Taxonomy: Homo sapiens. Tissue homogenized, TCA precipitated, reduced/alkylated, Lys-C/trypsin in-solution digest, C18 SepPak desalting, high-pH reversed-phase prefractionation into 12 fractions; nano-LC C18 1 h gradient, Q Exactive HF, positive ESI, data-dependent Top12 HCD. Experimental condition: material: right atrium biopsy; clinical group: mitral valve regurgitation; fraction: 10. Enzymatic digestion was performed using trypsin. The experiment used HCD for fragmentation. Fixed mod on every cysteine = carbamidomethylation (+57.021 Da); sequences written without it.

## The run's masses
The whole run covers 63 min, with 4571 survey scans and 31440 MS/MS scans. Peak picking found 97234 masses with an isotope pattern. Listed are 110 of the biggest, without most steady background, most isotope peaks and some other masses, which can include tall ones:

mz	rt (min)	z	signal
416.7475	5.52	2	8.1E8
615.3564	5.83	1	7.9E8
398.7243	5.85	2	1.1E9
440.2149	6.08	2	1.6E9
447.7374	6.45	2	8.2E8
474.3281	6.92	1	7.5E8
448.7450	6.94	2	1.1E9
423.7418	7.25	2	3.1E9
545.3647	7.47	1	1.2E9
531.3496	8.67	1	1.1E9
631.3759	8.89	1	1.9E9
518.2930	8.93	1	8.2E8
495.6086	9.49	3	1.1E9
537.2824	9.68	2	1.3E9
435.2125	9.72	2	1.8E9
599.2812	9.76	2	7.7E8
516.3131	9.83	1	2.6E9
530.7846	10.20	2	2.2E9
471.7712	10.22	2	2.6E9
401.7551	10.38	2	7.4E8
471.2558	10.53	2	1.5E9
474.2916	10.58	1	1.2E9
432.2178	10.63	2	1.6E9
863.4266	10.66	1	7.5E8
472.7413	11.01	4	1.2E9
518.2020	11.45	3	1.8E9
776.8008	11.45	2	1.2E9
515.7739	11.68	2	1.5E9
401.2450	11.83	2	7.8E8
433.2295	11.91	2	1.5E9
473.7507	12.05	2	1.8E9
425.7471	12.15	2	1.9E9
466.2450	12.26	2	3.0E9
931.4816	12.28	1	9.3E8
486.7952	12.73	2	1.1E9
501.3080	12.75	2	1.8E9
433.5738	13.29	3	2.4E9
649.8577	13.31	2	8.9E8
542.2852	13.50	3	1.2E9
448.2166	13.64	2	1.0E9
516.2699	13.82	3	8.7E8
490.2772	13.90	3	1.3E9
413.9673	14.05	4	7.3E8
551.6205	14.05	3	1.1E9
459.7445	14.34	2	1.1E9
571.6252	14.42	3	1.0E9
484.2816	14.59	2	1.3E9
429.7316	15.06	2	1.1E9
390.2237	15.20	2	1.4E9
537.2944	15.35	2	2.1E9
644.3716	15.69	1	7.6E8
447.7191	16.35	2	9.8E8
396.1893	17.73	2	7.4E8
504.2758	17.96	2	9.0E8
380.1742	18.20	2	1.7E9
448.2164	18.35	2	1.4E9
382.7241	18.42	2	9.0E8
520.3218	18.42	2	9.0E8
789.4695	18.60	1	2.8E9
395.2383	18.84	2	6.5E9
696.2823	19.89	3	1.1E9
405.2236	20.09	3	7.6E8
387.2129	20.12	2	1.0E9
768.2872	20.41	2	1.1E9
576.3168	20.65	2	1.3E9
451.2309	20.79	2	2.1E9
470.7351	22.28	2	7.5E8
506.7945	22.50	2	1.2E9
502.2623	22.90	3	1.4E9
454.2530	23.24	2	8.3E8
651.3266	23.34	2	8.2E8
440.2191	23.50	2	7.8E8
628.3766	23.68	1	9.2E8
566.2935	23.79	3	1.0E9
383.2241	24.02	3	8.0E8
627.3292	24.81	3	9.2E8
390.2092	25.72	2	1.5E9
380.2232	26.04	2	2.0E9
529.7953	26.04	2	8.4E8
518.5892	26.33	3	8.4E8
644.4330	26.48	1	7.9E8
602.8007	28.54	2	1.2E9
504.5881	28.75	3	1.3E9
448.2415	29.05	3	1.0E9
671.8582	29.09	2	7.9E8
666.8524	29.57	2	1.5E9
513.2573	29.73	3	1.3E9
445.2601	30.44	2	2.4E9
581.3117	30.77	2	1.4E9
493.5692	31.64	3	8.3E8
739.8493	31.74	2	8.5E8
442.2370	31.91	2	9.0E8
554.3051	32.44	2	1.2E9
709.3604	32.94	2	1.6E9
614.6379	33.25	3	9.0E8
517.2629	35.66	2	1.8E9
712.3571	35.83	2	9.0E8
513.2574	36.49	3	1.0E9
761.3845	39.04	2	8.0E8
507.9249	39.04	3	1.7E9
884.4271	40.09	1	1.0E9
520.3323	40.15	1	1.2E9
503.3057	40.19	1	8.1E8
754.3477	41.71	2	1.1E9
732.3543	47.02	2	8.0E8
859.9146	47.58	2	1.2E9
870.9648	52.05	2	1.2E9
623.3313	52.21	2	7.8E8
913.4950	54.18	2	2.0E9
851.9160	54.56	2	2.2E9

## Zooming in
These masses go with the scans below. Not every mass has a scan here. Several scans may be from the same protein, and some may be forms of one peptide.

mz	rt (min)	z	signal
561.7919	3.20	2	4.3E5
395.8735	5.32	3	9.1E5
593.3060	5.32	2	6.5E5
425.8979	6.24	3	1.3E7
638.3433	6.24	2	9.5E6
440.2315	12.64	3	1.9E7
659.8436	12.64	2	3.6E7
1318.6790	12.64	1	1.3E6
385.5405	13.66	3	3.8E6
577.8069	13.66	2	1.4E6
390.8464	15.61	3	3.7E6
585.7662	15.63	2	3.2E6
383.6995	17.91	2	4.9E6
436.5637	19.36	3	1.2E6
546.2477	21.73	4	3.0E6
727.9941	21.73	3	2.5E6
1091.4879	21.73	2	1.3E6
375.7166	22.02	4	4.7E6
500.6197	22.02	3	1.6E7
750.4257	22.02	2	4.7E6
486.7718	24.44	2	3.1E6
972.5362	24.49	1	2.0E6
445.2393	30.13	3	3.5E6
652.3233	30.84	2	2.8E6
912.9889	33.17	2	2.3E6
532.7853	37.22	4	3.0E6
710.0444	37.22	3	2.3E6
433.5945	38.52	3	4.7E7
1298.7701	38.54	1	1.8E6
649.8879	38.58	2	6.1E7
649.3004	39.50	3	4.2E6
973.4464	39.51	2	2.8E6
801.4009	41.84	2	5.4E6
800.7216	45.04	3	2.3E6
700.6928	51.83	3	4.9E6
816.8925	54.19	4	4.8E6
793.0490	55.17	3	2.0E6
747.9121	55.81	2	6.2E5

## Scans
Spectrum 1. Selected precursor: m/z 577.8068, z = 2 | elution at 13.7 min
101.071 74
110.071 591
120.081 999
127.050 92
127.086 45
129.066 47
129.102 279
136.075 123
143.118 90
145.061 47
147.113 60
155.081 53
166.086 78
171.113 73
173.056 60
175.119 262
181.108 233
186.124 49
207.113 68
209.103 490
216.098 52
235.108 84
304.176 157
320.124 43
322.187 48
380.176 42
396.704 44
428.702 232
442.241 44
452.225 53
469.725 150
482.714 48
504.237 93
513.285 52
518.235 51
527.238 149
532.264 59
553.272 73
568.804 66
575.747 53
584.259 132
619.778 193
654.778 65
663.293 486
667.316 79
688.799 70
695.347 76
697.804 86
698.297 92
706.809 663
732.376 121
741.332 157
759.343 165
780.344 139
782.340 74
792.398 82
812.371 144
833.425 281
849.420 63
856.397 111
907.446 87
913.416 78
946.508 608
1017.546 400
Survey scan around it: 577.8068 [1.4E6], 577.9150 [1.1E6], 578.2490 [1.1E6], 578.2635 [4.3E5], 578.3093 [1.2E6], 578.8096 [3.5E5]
Peptide: HALTSLGYHR
Assignment confidence: confident, 99%
Protein: Thrombospondin type-1 domain-containing protein 4 (THSD4, Q6ZMP0)
Identified fragments: imm H at 110.071 | imm Y at 136.075 | y1 at 175.119 | a2 at 181.108 | b2 at 209.103 | b3-H2O at 304.176 | b3 at 322.187 | y4 at 532.264 | precursor-H2O^2 at 568.804 | y6 at 732.376 | y7 at 833.425 | y8 at 946.508 | y9 at 1017.546

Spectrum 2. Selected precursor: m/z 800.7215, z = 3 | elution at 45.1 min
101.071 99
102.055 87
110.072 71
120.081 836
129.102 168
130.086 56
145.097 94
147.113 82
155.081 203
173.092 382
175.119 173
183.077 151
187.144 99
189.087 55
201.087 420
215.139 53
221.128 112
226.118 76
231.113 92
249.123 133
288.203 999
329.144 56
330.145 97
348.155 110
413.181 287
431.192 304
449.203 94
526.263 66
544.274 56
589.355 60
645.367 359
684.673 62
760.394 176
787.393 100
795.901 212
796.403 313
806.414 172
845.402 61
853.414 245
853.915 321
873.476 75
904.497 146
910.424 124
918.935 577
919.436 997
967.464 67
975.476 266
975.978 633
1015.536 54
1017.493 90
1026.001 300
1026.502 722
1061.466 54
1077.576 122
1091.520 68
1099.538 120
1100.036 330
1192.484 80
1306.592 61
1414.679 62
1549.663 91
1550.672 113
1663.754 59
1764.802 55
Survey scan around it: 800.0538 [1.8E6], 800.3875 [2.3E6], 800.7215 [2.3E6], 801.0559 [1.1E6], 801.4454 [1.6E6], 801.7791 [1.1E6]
Peptide: unidentified

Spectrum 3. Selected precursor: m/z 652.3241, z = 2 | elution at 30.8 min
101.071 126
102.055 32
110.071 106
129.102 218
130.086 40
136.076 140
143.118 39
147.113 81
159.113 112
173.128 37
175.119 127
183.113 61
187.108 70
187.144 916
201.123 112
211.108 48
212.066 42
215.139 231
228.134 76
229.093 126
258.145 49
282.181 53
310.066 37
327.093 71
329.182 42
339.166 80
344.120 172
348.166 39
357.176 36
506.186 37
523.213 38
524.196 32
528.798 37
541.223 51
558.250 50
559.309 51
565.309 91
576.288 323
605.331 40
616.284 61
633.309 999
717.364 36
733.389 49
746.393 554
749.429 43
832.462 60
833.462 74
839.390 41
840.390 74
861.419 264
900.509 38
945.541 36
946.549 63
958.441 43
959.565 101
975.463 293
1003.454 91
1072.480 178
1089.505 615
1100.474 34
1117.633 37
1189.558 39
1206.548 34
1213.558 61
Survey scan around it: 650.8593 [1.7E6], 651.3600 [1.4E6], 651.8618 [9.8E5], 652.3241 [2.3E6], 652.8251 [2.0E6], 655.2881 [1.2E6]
Peptide: TLNNDLGPNW(+3.99)R
Assignment confidence: fairly confident, 90%
Protein: Atypical kinase COQ8A, mitochondrial (COQ8A, Q8NI60)
Identified fragments: y1 at 175.119 | a2 at 187.144 | b2 at 215.139 | int LN at 228.134 | int NN at 229.093 | b3 at 329.182 | int NND at 344.120 | y2-NH3 at 348.166 | b5-NH3 at 541.223 | b5 at 558.250 | y4 at 576.288 | y5-NH3 at 616.284 | y5 at 633.309 | y6 at 746.393 | y7 at 861.419 | y8-NH3 at 958.441 | y8 at 975.463 | y9-NH3 at 1072.480 | y9 at 1089.505

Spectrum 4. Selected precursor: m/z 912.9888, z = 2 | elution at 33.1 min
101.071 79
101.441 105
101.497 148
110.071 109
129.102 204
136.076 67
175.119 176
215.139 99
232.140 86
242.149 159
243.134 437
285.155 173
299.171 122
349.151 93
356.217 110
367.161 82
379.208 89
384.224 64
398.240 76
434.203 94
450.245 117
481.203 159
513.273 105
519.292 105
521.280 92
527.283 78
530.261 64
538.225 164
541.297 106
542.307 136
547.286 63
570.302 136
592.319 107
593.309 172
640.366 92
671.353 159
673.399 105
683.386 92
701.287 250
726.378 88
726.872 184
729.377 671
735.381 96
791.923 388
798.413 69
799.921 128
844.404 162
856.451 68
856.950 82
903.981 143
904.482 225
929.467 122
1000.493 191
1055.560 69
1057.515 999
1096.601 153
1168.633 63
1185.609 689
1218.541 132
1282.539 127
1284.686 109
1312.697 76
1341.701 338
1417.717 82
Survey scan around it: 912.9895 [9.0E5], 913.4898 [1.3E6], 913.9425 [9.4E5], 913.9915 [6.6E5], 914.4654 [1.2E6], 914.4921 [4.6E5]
Peptide: LELQGVKGGVDHAAAFGR
Assignment confidence: confident, 99%
Protein: Glyoxalase domain-containing protein 4 (GLOD4, Q9HC38)
Identified fragments: imm Q at 101.071 | imm H at 110.071 | y1 at 175.119 | a2 at 215.139 | y2 at 232.140 | int LQ at 242.149 | b2 at 243.134 | int QGV at 285.155 | int LQG at 299.171 | b3 at 356.217 | y3 at 379.208 | int LQGV at 398.240 | y4 at 450.245 | y5 at 521.280 | b5 at 541.297 | y6 at 592.319 | y12^2 at 593.309 | b6 at 640.366 | y14^2 at 671.353 | y15-H2O^2 at 726.378 | y15-NH3^2 at 726.872 | y7 at 729.377 | y15^2 at 735.381 | y16^2 at 791.923 | y8 at 844.404 | y17^2 at 856.451 | y17^2 M+1 at 856.950 | precursor-H2O^2 at 903.981 | precursor-NH3^2 at 904.482 | y10 at 1000.493 | y11 at 1057.515 | b11 at 1096.601 | y12 at 1185.609 | y13 at 1284.686 | y14 at 1341.701

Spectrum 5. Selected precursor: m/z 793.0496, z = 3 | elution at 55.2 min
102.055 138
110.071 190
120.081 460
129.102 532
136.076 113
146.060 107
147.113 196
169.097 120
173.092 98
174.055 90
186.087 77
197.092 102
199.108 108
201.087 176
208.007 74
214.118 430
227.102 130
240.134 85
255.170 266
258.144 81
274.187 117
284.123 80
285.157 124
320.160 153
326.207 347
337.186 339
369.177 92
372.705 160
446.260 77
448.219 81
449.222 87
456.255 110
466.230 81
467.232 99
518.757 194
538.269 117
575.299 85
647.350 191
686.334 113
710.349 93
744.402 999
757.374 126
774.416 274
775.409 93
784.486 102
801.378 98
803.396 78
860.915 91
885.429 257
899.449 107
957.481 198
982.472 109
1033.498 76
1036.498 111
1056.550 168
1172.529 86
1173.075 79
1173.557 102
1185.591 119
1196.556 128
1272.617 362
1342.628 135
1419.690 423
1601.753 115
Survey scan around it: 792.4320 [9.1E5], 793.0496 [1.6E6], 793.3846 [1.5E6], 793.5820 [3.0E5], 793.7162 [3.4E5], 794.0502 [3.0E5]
Peptide: VNAEGSVDSVFSQ(+0.98)VCTHLDALK
Assignment confidence: confident, 99%
Protein: Adenylate kinase isoenzyme 1 (AK1, P00568)
Identified fragments: imm E at 102.055 | imm H at 110.071 | imm F at 120.081 | y1-H2O at 129.102 | y1 at 147.113 | b2-NH3 at 197.092 | b2 at 214.118 | b3 at 285.157 | y4 at 446.260 | y12^2 at 710.349 | y14^2 at 803.396 | y15^2 at 860.915 | y8 at 957.481 | y18^2 at 982.472 | y9 at 1056.550 | y10 at 1185.591 | y11 at 1272.617 | y12 at 1419.690

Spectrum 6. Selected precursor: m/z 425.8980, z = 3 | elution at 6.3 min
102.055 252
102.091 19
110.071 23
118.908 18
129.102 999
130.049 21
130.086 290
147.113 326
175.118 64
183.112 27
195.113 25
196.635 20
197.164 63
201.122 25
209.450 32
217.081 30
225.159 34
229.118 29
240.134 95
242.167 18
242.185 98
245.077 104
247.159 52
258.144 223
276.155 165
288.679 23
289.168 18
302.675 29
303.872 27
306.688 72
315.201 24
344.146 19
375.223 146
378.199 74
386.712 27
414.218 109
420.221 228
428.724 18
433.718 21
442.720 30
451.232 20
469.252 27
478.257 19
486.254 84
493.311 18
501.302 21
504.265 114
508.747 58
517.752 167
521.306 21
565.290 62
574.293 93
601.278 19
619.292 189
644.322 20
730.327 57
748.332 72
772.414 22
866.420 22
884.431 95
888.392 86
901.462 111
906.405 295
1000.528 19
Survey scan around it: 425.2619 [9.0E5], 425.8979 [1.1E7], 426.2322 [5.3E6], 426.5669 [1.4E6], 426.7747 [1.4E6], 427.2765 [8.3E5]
Peptide: KLKGTEDEVEK
Assignment confidence: confident, 99%
Protein: Tropomyosin beta chain (TPM2, P07951)
Identified fragments: imm E at 102.055 | y1-H2O at 129.102 | y1-NH3 at 130.086 | y1 at 147.113 | int EV-CO at 201.122 | int ED-CO at 217.081 | b2-NH3 at 225.159 | int EV at 229.118 | b2 at 242.185 | int ED at 245.077 | y2-H2O at 258.144 | y2 at 276.155 | int DEV at 344.146 | y3 at 375.223 | b7-NH3^2 at 378.199 | b7^2 at 386.712 | precursor-NH3^3 at 420.221 | b8-NH3^2 at 442.720 | b8^2 at 451.232 | y4-H2O at 486.254 | y4 at 504.265 | y9-H2O^2 at 508.747 | y9^2 at 517.752 | b10^2 at 565.290 | y10^2 at 574.293 | y5-H2O at 601.278 | y5 at 619.292 | y6-H2O at 730.327 | y6 at 748.332 | b7 at 772.414 | b8-NH3 at 884.431 | y8-H2O at 888.392 | b8 at 901.462 | y8 at 906.405 | b9 at 1000.528

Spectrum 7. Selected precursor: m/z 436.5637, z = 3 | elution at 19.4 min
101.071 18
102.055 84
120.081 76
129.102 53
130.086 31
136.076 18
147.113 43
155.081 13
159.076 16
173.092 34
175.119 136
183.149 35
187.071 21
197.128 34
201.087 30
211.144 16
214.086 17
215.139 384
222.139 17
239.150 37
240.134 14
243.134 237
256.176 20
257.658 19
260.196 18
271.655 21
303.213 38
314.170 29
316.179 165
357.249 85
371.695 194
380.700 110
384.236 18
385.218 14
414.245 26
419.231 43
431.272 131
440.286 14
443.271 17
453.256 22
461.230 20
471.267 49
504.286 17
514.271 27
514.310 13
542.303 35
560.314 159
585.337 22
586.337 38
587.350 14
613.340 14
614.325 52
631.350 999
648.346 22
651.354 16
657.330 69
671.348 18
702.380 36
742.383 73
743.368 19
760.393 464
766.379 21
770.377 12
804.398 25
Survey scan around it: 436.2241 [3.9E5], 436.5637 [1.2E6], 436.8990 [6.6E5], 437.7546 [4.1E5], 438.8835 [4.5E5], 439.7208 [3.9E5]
Peptide: VRQSADFM(+15.99)PLK
Assignment confidence: fairly confident, 90%
Protein: Atypical kinase COQ8A, mitochondrial (COQ8A, Q8NI60)
Identified fragments: imm Q at 101.071 | b2-NH3^2 at 120.081 | y1-H2O at 129.102 | y1-NH3 at 130.086 | y1 at 147.113 | b2-NH3 at 239.150 | b2 at 256.176 | y2 at 260.196 | b5^2 at 271.655 | y3 at 357.249 | b3 at 384.236 | y4-CH4SO at 440.286 | a4 at 443.271 | b4-H2O at 453.256 | b4 at 471.267 | y4 at 504.286 | a5 at 514.310 | b5 at 542.303 | y5-CH4SO at 587.350 | y5 at 651.354 | b6 at 657.330 | y6-CH4SO at 702.380 | y6 at 766.379 | b7 at 804.398

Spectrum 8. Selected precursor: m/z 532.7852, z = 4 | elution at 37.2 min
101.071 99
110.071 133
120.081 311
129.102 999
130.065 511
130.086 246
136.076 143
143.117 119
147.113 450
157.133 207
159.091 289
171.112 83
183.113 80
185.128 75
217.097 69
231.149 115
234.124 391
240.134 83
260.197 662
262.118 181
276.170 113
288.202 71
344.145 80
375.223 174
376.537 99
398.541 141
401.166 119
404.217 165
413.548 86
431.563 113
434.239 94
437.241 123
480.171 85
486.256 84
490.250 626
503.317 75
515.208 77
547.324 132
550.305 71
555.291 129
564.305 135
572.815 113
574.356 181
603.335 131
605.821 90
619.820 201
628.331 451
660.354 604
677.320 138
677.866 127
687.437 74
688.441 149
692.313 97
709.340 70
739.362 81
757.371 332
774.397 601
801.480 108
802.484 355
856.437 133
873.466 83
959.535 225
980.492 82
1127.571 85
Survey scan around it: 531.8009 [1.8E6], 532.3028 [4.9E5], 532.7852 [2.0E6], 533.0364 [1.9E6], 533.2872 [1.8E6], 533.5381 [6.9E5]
Peptide: KFTGIKHEWQVNGLDDIK
Assignment confidence: confident, 99%
Protein: Cofilin-2 (CFL2, Q9Y281)
Identified fragments: imm Q at 101.071 | imm H at 110.071 | imm F at 120.081 | y1-H2O at 129.102 | y1-NH3 at 130.086 | int GI-CO at 143.117 | y1 at 147.113 | imm W at 159.091 | int GI at 171.112 | y2 at 260.197 | b2 at 276.170 | int LDD at 344.145 | y3 at 375.223 | b9^3 at 376.537 | int GLDD at 401.166 | b4 at 434.239 | y8^2 at 437.241 | y4 at 490.250 | b5 at 547.324 | b9^2 at 564.305 | y5 at 603.335 | b10-NH3^2 at 619.820 | b10^2 at 628.331 | y6 at 660.354 | b11^2 at 677.866 | y7-NH3 at 757.371 | y7 at 774.397 | y8-NH3 at 856.437 | y8 at 873.466
Another precursor seems to contribute: NFNIAGTVVK, 2+, precursor 531.80. Ions: b2 at 262.118 | y5 at 503.317 | y6 at 574.356 | y7 at 687.437 | y8 at 801.480

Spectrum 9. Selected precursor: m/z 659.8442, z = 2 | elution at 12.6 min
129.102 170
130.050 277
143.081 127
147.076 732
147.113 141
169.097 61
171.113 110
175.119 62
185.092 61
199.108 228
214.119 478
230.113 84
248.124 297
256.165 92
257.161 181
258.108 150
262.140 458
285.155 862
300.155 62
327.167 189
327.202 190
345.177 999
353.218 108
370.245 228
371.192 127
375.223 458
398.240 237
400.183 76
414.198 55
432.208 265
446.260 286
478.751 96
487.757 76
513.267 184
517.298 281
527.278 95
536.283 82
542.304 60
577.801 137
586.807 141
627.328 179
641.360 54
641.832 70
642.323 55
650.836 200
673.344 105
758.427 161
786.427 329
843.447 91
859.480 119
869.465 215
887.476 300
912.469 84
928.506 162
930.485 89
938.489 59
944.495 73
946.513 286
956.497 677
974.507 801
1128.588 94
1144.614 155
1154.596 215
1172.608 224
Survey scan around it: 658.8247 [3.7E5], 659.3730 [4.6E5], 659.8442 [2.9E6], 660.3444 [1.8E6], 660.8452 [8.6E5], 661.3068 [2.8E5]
Peptide: KREQMLTSPTQ
Assignment confidence: confident, 99%
Protein: Acylglycerol kinase, mitochondrial (AGK, Q53H12)
Identified fragments: y1-NH3 at 130.050 | y1 at 147.076 | int PT-CO at 171.113 | int SP at 185.092 | int PT at 199.108 | y2-H2O at 230.113 | y2 at 248.124 | int EQ at 258.108 | y3-H2O at 327.167 | y3 at 345.177 | y4-H2O at 414.198 | y4 at 432.208 | b8-H2O^2 at 478.751 | b8^2 at 487.757 | b9-H2O^2 at 527.278 | b9^2 at 536.283 | b4 at 542.304 | b10-H2O^2 at 577.801 | b10^2 at 586.807 | precursor-H2O^2 at 650.836 | b5 at 673.344 | b6 at 786.427 | a7 at 859.480 | b7-H2O at 869.465 | b7 at 887.476 | a8 at 946.513 | b8-H2O at 956.497 | b8 at 974.507 | a10 at 1144.614 | b10-H2O at 1154.596 | b10 at 1172.608

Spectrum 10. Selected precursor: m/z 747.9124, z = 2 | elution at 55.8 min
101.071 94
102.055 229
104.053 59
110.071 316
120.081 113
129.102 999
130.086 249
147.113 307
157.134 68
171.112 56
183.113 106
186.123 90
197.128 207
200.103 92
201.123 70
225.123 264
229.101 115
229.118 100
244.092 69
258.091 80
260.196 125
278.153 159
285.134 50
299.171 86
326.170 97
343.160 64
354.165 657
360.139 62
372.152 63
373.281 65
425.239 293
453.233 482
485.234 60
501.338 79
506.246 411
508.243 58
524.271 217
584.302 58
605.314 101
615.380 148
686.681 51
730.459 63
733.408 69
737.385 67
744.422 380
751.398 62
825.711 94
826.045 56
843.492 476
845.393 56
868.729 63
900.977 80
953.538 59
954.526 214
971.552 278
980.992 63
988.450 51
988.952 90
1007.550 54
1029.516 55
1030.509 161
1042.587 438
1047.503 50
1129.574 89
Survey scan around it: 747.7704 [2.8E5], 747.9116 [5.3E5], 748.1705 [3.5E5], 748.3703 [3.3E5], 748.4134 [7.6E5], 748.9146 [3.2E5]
Peptide: (-17.03)-QLEVAQVENQLLK
Assignment confidence: confident, 99%
Protein: Myocardial zonula adherens protein (MYZAP, P0CAP1)
Identified fragments: imm Q at 101.071 | imm E at 102.055 | y1-H2O at 129.102 | y1-NH3 at 130.086 | y1 at 147.113 | int VA at 171.112 | a2 at 197.128 | int AQ at 200.103 | int EV-CO at 201.123 | b2 at 225.123 | int EV at 229.118 | int EN at 244.092 | y2 at 260.196 | int VAQ at 299.171 | a3 at 326.170 | int VEN at 343.160 | b3 at 354.165 | int ENQ at 372.152 | y3 at 373.281 | a4 at 425.239 | b4 at 453.233 | int ENQL at 485.234 | y4 at 501.338 | b5 at 524.271 | y5 at 615.380 | y6 at 744.422 | b7 at 751.398 | y7 at 843.492 | y8-H2O at 953.538 | y8-NH3 at 954.526 | y8 at 971.552 | y9 at 1042.587

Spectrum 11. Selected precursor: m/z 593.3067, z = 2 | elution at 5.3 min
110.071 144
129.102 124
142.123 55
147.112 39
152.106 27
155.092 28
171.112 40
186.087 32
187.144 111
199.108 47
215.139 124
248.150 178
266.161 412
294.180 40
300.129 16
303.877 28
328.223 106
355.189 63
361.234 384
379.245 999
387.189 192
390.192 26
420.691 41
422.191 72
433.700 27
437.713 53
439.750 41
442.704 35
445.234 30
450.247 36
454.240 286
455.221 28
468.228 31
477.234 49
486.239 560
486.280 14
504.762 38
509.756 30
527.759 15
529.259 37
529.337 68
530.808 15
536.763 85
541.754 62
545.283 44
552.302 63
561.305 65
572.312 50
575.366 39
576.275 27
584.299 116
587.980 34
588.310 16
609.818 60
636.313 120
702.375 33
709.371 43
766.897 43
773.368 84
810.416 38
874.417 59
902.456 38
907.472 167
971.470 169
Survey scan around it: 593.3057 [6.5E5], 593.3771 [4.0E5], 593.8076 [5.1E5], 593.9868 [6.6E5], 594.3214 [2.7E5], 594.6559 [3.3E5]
Peptide: LTPTHGEM(+15.99)RK
Assignment confidence: confident, 99%
Protein: ATP-binding cassette sub-family F member 1 (ABCF1, Q8NE71)
Identified fragments: imm H at 110.071 | y1-H2O at 129.102 | y1 at 147.112 | a2 at 187.144 | b2 at 215.139 | b3-H2O at 294.180 | y6-CH4SO^2 at 355.189 | y6^2 at 387.189 | y7^2 at 437.713 | y3 at 450.247 | y8-CH4SO^2 at 454.240 | y8-H2O^2 at 477.234 | y8^2 at 486.239 | y9-CH4SO^2 at 504.762 | y9-H2O^2 at 527.759 | y9^2 at 536.763 | precursor-CH4SO^2 at 561.305 | y5-CH4SO at 572.312 | precursor-H2O^2 at 584.299 | y5 at 636.313 | y6-CH4SO at 709.371 | y6 at 773.368 | y7-CH4SO at 810.416 | y7 at 874.417 | y8-CH4SO at 907.472 | y8 at 971.470

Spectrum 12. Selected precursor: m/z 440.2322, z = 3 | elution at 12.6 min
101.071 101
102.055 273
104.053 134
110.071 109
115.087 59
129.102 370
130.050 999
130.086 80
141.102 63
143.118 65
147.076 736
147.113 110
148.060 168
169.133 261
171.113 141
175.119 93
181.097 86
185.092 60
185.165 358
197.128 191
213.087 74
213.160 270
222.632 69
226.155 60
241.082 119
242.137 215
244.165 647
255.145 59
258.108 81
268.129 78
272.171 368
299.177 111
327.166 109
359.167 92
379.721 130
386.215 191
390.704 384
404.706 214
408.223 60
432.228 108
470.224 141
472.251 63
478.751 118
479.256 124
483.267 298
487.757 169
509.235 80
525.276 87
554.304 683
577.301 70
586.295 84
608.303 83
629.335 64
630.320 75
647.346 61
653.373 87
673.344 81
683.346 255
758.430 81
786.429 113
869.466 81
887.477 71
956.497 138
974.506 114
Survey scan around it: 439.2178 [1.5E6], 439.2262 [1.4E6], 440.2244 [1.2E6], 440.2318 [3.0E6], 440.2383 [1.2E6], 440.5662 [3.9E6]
Same neutral mass as scan 9, at another charge and at about the same time. Shared peaks include scan 9's b5, b6, b7, b8, b8^2 and y1.
Peptide: KREQMLTSPTQ
Assignment confidence: confident, 99%
Protein: Acylglycerol kinase, mitochondrial (AGK, Q53H12)
Identified fragments: imm Q at 101.071 | imm E at 102.055 | imm M at 104.053 | y1-NH3 at 130.050 | y1 at 147.076 | y3-H2O at 327.166 | b8-H2O^2 at 478.751 | b8-H2O^2 M+1 at 479.256 | b8^2 at 487.757 | b4-NH3 at 525.276 | b5 at 673.344 | a6 at 758.430 | b6 at 786.429 | b7-H2O at 869.466 | b7 at 887.477 | b8-H2O at 956.497 | b8 at 974.506

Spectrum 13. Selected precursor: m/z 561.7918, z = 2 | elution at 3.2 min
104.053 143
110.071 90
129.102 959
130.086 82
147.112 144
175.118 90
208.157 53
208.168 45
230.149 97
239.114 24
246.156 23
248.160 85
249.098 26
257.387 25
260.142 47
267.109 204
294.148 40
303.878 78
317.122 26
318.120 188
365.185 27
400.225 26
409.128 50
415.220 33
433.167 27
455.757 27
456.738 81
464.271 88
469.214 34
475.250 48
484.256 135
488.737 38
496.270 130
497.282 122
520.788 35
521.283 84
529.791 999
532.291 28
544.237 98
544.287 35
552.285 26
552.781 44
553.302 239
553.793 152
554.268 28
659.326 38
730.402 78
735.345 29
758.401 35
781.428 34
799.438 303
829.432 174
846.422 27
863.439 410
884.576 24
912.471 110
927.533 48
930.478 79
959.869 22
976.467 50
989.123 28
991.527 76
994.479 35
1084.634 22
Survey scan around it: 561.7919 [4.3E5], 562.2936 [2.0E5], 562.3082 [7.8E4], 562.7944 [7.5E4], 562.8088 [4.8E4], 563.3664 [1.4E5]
Peptide: MKGGREVAM(+15.99)K
Assignment confidence: confident, 99%
Protein: Atypical kinase COQ8A, mitochondrial (COQ8A, Q8NI60)
Identified fragments: imm M at 104.053 | y1-H2O at 129.102 | y1-NH3 at 130.086 | y1 at 147.112 | y2-CH4SO at 230.149 | b2 at 260.142 | y2 at 294.148 | y3 at 365.185 | b8^2 at 415.220 | y9-CH4SO^2 at 464.271 | b9^2 at 488.737 | y9^2 at 496.270 | precursor-CH4SO^2 at 529.791 | precursor-H2O^2 at 552.781 | b6 at 659.326 | a7 at 730.402 | b7 at 758.401 | y8-CH4SO at 799.438 | b8 at 829.432 | y8 at 863.439 | b9-CH4SO at 912.471 | y9-CH4SO at 927.533 | b9 at 976.467 | y9 at 991.527

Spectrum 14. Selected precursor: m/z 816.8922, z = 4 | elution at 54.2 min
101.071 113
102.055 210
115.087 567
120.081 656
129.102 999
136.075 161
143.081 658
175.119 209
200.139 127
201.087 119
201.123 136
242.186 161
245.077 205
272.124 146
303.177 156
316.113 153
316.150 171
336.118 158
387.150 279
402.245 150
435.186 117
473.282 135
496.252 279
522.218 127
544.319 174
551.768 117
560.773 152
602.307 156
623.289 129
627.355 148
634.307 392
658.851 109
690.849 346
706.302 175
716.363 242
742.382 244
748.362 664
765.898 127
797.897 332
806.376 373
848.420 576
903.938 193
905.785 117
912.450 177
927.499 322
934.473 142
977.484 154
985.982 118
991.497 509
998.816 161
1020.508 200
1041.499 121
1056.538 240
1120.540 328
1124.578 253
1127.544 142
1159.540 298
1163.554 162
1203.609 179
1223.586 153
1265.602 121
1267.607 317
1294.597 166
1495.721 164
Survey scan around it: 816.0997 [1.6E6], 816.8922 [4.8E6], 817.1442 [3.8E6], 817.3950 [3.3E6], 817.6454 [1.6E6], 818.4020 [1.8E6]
Peptide: AAEDYGVIKTDMFQTVDLFEGKDM(+15.99)AAVQR
Assignment confidence: confident, 99%
Protein: Transgelin (TAGLN, Q01995)
Identified fragments: imm Q at 101.071 | imm E at 102.055 | a2 at 115.087 | imm F at 120.081 | imm Y at 136.075 | b2 at 143.081 | y1 at 175.119 | int AE at 201.087 | int TV at 201.123 | int IK at 242.186 | int ED at 245.077 | b3 at 272.124 | y2 at 303.177 | int AED at 316.113 | int TVD at 316.150 | int DYG at 336.118 | b4 at 387.150 | y3 at 402.245 | int DYGV at 435.186 | y4 at 473.282 | y9^2 at 496.252 | y5 at 544.319 | y10-H2O^2 at 551.768 | y10^2 at 560.773 | y11-CH4SO^2 at 602.307 | y6-CH4SO at 627.355 | y11^2 at 634.307 | y12-CH4SO^2 at 658.851 | y12^2 at 690.849 | b7 at 706.302 | y13-CH4SO^2 at 716.363 | y7-CH4SO at 742.382 | y13^2 at 748.362 | y14-CH4SO^2 at 765.898 | y14^2 at 797.897 | y7 at 806.376 | y15^2 at 848.420 | y16-NH3^2 at 903.938 | y24^3 at 905.785 | y16^2 at 912.450 | y9-CH4SO at 927.499 | y8 at 934.473 | y17^2 at 985.982 | y9 at 991.497 | y27^3 at 1041.499 | y10-CH4SO at 1056.538 | y10 at 1120.540 | y20-CH4SO^2 at 1127.544 | y20^2 at 1159.540 | b11 at 1163.554 | y11-CH4SO at 1203.609 | y21^2 at 1223.586 | y11 at 1267.607 | b12 at 1294.597 | y13 at 1495.721

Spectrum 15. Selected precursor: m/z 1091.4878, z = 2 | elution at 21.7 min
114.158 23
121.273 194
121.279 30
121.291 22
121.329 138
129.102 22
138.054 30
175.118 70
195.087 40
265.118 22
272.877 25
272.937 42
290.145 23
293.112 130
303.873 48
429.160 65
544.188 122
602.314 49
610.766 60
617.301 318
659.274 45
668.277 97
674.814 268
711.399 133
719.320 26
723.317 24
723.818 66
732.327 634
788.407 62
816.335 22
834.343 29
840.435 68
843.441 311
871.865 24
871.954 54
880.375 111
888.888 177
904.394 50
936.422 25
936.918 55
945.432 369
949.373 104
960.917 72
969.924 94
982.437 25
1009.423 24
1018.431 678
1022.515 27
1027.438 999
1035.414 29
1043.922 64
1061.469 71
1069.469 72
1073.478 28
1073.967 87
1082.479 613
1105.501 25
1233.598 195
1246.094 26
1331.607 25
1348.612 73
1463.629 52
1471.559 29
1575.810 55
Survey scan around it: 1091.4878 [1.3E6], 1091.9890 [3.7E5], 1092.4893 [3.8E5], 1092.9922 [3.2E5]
Peptide: YELPTDDDTYEEHRRDK
Assignment confidence: confident, 99%
Protein: E3 ubiquitin-protein ligase RNF181 (RNF181, Q9P0P0)
Identified fragments: y1-H2O at 129.102 | a2 at 265.118 | b2 at 293.112 | int PTDD at 429.160 | int PTDDD at 544.188 | y9^2 at 617.301 | y10^2 at 674.814 | y5 at 711.399 | b6 at 719.320 | y11-H2O^2 at 723.317 | y11-NH3^2 at 723.818 | y11^2 at 732.327 | b7-H2O at 816.335 | b7 at 834.343 | y6 at 840.435 | y14-NH3^2 at 880.375 | y14^2 at 888.888 | y15-H2O^2 at 936.422 | y15-NH3^2 at 936.918 | y15^2 at 945.432 | b8 at 949.373 | b15^2 at 960.917 | b16-H2O^2 at 1009.423 | b16^2 at 1018.431 | precursor-H2O^2 at 1082.479 | y9 at 1233.598 | y10-NH3 at 1331.607 | y10 at 1348.612 | y11 at 1463.629 | b12 at 1471.559

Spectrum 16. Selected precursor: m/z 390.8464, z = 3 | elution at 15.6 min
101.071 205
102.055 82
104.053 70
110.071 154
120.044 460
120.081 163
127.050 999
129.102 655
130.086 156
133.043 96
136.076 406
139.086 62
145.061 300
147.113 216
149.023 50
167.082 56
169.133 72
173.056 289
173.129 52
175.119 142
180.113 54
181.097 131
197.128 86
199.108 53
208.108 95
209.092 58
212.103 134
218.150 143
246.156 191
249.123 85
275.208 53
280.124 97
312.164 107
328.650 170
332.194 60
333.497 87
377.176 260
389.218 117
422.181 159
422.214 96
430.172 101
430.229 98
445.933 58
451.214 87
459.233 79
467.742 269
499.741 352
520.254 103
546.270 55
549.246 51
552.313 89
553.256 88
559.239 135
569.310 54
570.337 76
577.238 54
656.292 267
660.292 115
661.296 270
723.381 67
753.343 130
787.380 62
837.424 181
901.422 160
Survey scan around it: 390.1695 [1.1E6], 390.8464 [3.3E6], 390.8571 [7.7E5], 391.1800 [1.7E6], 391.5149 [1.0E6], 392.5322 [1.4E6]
Peptide: GDPNW(+31.99)FM(+15.99)KK
Assignment confidence: fairly confident, 90%
Protein: Transgelin (TAGLN, Q01995)
Identified fragments: imm M at 104.053 | imm F at 120.081 | y1-H2O at 129.102 | y1-NH3 at 130.086 | a2 at 145.061 | y1 at 147.113 | b2 at 173.056 | y2 at 275.208 | y7^3 at 333.497 | y6^2 at 451.214 | y7-CH4SO^2 at 467.742 | y7^2 at 499.741 | y4 at 569.310 | y5-CH4SO at 723.381 | y5 at 787.380 | y6-CH4SO at 837.424 | y6 at 901.422

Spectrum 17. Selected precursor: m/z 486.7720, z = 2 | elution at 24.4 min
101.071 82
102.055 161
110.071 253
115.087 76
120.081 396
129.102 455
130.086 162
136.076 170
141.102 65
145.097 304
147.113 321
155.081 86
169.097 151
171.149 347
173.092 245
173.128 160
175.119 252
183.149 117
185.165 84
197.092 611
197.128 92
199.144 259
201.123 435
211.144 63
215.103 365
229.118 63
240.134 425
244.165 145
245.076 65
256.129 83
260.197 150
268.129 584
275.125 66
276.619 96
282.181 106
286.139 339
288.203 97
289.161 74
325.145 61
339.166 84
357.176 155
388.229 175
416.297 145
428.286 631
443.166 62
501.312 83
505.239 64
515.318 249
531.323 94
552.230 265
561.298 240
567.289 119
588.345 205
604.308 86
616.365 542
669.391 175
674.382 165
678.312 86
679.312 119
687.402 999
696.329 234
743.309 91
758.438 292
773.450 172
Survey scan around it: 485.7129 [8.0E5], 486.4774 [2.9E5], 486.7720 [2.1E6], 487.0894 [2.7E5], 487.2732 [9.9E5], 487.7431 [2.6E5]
Peptide: (+42.01)-ATAATSPALK
Assignment confidence: confident, 99%
Protein: Conserved oligomeric Golgi complex subunit 1 (COG1, Q8WTW3)
Identified fragments: y1-H2O at 129.102 | y1-NH3 at 130.086 | int PA-CO at 141.102 | int TA-CO at 145.097 | y1 at 147.113 | int TA-H2O at 155.081 | int PA at 169.097 | int TA at 173.092 | b2-H2O at 197.092 | b2 at 215.103 | int SPA at 256.129 | y2 at 260.197 | b3-H2O at 268.129 | int PAL at 282.181 | b3 at 286.139 | b4-H2O at 339.166 | b4 at 357.176 | y4 at 428.286 | y5 at 515.318 | y6 at 616.365 | y7-H2O at 669.391 | y7 at 687.402 | y8 at 758.438

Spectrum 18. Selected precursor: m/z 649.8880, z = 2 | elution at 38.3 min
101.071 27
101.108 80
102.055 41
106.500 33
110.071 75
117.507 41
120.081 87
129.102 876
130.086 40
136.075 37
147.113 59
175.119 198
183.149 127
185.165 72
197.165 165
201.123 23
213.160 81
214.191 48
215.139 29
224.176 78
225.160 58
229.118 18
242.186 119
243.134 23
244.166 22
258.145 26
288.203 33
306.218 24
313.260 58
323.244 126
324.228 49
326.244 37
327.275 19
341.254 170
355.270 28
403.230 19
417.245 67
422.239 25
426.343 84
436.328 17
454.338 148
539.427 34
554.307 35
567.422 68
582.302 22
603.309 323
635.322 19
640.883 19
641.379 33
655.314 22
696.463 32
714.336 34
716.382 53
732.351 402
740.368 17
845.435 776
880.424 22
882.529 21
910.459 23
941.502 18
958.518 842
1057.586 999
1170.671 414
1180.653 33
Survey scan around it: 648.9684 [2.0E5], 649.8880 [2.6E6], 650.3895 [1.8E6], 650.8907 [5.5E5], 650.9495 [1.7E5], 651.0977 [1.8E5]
Peptide: KLVILEGELER
Assignment confidence: confident, 99%
Protein: Tropomyosin beta chain (TPM2, P07951) (or a close relative)
Identified fragments: a1 at 101.108 | imm E at 102.055 | y1 at 175.119 | int LV-CO at 185.165 | int LV at 213.160 | a2 at 214.191 | int LE-CO at 215.139 | b2-H2O at 224.176 | b2-NH3 at 225.160 | b2 at 242.186 | int LE at 243.134 | a3 at 313.260 | b3-H2O at 323.244 | b3-NH3 at 324.228 | int LVI at 326.244 | b3 at 341.254 | y3 at 417.245 | a4 at 426.343 | b4-H2O at 436.328 | b4 at 454.338 | a5 at 539.427 | b5 at 567.422 | y5 at 603.309 | precursor-H2O^2 at 640.883 | precursor-NH3^2 at 641.379 | b6 at 696.463 | y6-H2O at 714.336 | y6 at 732.351 | y7 at 845.435 | b8 at 882.529 | y8 at 958.518 | y9 at 1057.586 | y10 at 1170.671

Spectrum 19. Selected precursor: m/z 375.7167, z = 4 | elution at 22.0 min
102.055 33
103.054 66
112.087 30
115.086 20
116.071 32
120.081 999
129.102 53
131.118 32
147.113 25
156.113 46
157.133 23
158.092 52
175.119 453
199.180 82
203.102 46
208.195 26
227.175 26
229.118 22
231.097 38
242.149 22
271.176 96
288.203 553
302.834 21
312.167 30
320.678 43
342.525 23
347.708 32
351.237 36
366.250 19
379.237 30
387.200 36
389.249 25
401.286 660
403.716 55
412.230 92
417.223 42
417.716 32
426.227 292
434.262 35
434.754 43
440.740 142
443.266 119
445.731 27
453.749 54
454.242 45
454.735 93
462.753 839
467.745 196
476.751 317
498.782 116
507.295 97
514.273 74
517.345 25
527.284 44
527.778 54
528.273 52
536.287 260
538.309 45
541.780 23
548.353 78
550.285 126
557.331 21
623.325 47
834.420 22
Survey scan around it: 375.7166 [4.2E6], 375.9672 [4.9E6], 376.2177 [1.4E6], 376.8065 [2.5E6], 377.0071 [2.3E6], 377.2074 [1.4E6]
Peptide: TERPRPNTFIIR
Assignment confidence: confident, 99%
Protein: RAC-alpha serine/threonine-protein kinase (AKT1, P31749)
Identified fragments: imm E at 102.055 | imm R-NH3 at 112.087 | imm F at 120.081 | y1-NH3 at 158.092 | y1 at 175.119 | int II-CO at 199.180 | a2 at 203.102 | int II at 227.175 | b2 at 231.097 | y2-NH3 at 271.176 | y2 at 288.203 | b5-NH3^2 at 312.167 | b5^2 at 320.678 | b3 at 387.200 | y3 at 401.286 | b7-H2O^2 at 417.223 | b7-NH3^2 at 417.716 | b7^2 at 426.227 | b8-H2O^2 at 467.745 | b8^2 at 476.751 | y4 at 548.353 | b9^2 at 550.285 | y9^2 at 557.331 | b5-NH3 at 623.325 | b7-NH3 at 834.420

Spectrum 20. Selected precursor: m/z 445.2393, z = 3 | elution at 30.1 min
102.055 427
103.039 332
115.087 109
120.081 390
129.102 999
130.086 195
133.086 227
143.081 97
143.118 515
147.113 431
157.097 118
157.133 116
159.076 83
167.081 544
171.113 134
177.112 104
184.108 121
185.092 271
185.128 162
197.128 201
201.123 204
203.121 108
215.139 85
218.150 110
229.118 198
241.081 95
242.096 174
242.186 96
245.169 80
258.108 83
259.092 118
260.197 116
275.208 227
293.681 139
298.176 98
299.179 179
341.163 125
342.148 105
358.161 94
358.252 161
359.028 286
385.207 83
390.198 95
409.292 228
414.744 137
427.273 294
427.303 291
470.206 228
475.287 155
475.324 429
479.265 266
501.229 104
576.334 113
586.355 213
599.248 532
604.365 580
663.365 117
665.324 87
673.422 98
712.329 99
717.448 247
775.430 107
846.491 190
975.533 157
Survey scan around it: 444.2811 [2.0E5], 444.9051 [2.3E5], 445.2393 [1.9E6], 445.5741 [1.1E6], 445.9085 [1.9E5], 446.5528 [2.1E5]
Peptide: QMVEEIESLKK
Assignment confidence: confident, 99%
Protein: Myocardial zonula adherens protein (MYZAP, P0CAP1)
Identified fragments: imm E at 102.055 | y1-H2O at 129.102 | y1-NH3 at 130.086 | y1 at 147.113 | b2-H2O at 242.096 | y2 at 275.208 | y5-H2O^2 at 293.681 | b3-H2O at 341.163 | b3-NH3 at 342.148 | int VEE at 358.161 | y7-H2O^2 at 414.744 | b4-H2O at 470.206 | y4 at 475.324 | y8-H2O^2 at 479.265 | y5-H2O at 586.355 | b5-H2O at 599.248 | y5 at 604.365 | b6-H2O at 712.329 | y6 at 717.448 | y7 at 846.491 | y8 at 975.533

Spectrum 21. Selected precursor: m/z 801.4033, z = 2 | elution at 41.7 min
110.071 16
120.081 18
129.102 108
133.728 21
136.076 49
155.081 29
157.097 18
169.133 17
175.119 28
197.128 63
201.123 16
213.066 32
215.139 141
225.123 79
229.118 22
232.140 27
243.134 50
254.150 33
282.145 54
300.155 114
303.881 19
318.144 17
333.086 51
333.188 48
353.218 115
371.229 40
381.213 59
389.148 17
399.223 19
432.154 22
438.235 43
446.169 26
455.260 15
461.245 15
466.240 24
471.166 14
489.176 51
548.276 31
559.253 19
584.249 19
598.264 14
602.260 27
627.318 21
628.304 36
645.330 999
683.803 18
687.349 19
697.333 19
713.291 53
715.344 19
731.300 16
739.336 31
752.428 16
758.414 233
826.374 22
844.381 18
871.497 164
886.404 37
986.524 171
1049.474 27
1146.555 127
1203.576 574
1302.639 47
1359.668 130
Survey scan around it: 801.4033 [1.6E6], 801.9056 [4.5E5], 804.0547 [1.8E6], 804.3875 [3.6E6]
Peptide: EIGVGCDLLPSQTGR
Assignment confidence: confident, 99%
Protein: Myocardial zonula adherens protein (MYZAP, P0CAP1)
Identified fragments: int GV-CO at 129.102 | int GV at 157.097 | y1 at 175.119 | int DL-CO at 201.123 | a2 at 215.139 | b2-H2O at 225.123 | int DL at 229.118 | y2 at 232.140 | b2 at 243.134 | b3-H2O at 282.145 | b3 at 300.155 | int GCD at 333.086 | y3 at 333.188 | a4 at 371.229 | b4-H2O at 381.213 | int CDL at 389.148 | b4 at 399.223 | int VGCD at 432.154 | b5-H2O at 438.235 | int GCDL at 446.169 | y4 at 461.245 | y5 at 548.276 | b6-H2O at 598.264 | y6-H2O at 627.318 | y6-NH3 at 628.304 | y6 at 645.330 | b7-H2O at 713.291 | b7 at 731.300 | y7 at 758.414 | b8-H2O at 826.374 | b8 at 844.381 | y8 at 871.497 | y9 at 986.524 | y10 at 1146.555 | y11 at 1203.576 | y12 at 1302.639 | y13 at 1359.668

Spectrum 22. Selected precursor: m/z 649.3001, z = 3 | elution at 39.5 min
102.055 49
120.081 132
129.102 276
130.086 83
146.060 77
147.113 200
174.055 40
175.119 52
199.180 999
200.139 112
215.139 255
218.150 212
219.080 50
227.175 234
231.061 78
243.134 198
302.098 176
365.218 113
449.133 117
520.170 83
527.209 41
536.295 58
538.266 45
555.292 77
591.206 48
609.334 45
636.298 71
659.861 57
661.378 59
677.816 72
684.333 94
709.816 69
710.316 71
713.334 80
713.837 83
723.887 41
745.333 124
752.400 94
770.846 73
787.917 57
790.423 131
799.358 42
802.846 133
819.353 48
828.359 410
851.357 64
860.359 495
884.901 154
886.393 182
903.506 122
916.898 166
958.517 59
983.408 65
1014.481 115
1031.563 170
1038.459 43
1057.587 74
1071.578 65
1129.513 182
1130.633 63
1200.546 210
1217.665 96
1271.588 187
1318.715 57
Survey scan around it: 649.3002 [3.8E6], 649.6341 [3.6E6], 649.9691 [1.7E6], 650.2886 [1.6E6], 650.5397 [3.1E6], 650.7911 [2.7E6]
Peptide: LLDDAM(+15.99)AADKSDEW(+3.99)FAK
Assignment confidence: fairly confident, 90%
Protein: Glyoxalase domain-containing protein 4 (GLOD4, Q9HC38)
Identified fragments: imm E at 102.055 | imm F at 120.081 | y1-H2O at 129.102 | y1-NH3 at 130.086 | y1 at 147.113 | a2 at 199.180 | y2-H2O at 200.139 | y2 at 218.150 | int AM(+15.99) at 219.080 | b2 at 227.175 | int DD at 231.061 | int DDA at 302.098 | y3 at 365.218 | int DDAM(+15.99) at 449.133 | y4-NH3 at 538.266 | y4 at 555.292 | y11^2 at 636.298 | y12-CH4SO^2 at 677.816 | y5 at 684.333 | y12^2 at 709.816 | y12^2 M+1 at 710.316 | y13-CH4SO^2 at 713.334 | y13-CH4SO^2 M+1 at 713.837 | y13^2 at 745.333 | y14-CH4SO^2 at 770.846 | y6 at 799.358 | y14^2 at 802.846 | y15-CH4SO^2 at 828.359 | y15-H2O^2 at 851.357 | y15^2 at 860.359 | y16-CH4SO^2 at 884.901 | y7 at 886.393 | y16^2 at 916.898 | y8 at 1014.481 | y9 at 1129.513 | y10 at 1200.546 | y11 at 1271.588

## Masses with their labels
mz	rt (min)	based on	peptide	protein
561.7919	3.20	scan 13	MKGGREVAM(+15.99)K	COQ8A
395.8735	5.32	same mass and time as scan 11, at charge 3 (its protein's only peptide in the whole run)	LTPTHGEM(+15.99)RK	ABCF1 (rests on one peptide)
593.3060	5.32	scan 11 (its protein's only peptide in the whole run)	LTPTHGEM(+15.99)RK	ABCF1 (rests on one peptide)
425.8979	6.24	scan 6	KLKGTEDEVEK	TPM2
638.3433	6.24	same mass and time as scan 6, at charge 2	KLKGTEDEVEK	TPM2
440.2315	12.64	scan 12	KREQMLTSPTQ	AGK
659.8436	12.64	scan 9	KREQMLTSPTQ	AGK
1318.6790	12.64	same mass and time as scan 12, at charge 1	KREQMLTSPTQ	AGK
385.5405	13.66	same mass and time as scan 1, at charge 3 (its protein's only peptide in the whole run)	HALTSLGYHR	THSD4 (rests on one peptide)
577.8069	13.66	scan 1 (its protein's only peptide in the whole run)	HALTSLGYHR	THSD4 (rests on one peptide)
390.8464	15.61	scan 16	GDPNW(+31.99)FM(+15.99)KK	TAGLN
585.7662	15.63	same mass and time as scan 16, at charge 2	GDPNW(+31.99)FM(+15.99)KK	TAGLN
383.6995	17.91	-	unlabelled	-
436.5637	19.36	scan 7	VRQSADFM(+15.99)PLK	COQ8A
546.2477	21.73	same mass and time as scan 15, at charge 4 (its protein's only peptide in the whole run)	YELPTDDDTYEEHRRDK	RNF181 (rests on one peptide)
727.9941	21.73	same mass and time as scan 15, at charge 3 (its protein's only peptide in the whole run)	YELPTDDDTYEEHRRDK	RNF181 (rests on one peptide)
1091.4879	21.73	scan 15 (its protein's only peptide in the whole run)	YELPTDDDTYEEHRRDK	RNF181 (rests on one peptide)
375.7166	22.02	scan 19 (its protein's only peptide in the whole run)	TERPRPNTFIIR	AKT1 (rests on one peptide)
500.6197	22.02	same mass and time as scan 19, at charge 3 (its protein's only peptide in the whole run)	TERPRPNTFIIR	AKT1 (rests on one peptide)
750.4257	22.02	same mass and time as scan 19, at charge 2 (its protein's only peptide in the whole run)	TERPRPNTFIIR	AKT1 (rests on one peptide)
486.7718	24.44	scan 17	(+42.01)-ATAATSPALK	COG1
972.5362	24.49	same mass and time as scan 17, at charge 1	(+42.01)-ATAATSPALK	COG1
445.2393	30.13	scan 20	QMVEEIESLKK	MYZAP
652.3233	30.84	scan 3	TLNNDLGPNW(+3.99)R	COQ8A
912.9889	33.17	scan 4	LELQGVKGGVDHAAAFGR	GLOD4
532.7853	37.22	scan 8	KFTGIKHEWQVNGLDDIK	CFL2
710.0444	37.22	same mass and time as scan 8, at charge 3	KFTGIKHEWQVNGLDDIK	CFL2
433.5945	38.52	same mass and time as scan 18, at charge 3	KLVILEGELER	TPM2 (or a close relative)
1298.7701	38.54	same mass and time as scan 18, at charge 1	KLVILEGELER	TPM2 (or a close relative)
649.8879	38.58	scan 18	KLVILEGELER	TPM2 (or a close relative)
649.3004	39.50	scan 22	LLDDAM(+15.99)AADKSDEW(+3.99)FAK	GLOD4
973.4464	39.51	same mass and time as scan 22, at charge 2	LLDDAM(+15.99)AADKSDEW(+3.99)FAK	GLOD4
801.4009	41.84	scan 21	EIGVGCDLLPSQTGR	MYZAP
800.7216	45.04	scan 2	unlabelled	-
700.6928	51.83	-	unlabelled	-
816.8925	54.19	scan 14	AAEDYGVIKTDMFQTVDLFEGKDM(+15.99)AAVQR	TAGLN
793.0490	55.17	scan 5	VNAEGSVDSVFSQ(+0.98)VCTHLDALK	AK1
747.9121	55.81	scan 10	(-17.03)-QLEVAQVENQLLK	MYZAP

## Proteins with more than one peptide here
- Scans 3, 7 and 13: 3 peptides of Atypical kinase COQ8A, mitochondrial (COQ8A, Q8NI60). These scans cover residues 300-310, 315-325 and 349-358 of its 647 residues.
- Scans 4 and 22: 2 peptides of Glyoxalase domain-containing protein 4 (GLOD4, Q9HC38). These scans cover residues 199-216 and 289-305 of its 313 residues.
- Scans 6 and 18: 2 peptides of Tropomyosin beta chain (TPM2, P07951). These scans cover residues 49-59 and 168-178 of its 284 residues. 1 of the peptides could also come from a close relative.
- Scans 10, 20 and 21: 3 peptides of Myocardial zonula adherens protein (MYZAP, P0CAP1). These scans cover residues 212-224, 369-379 and 425-439 of its 466 residues.
- Scans 14 and 16: 2 peptides of Transgelin (TAGLN, Q01995). These scans cover residues 100-128 and 147-155 of its 201 residues.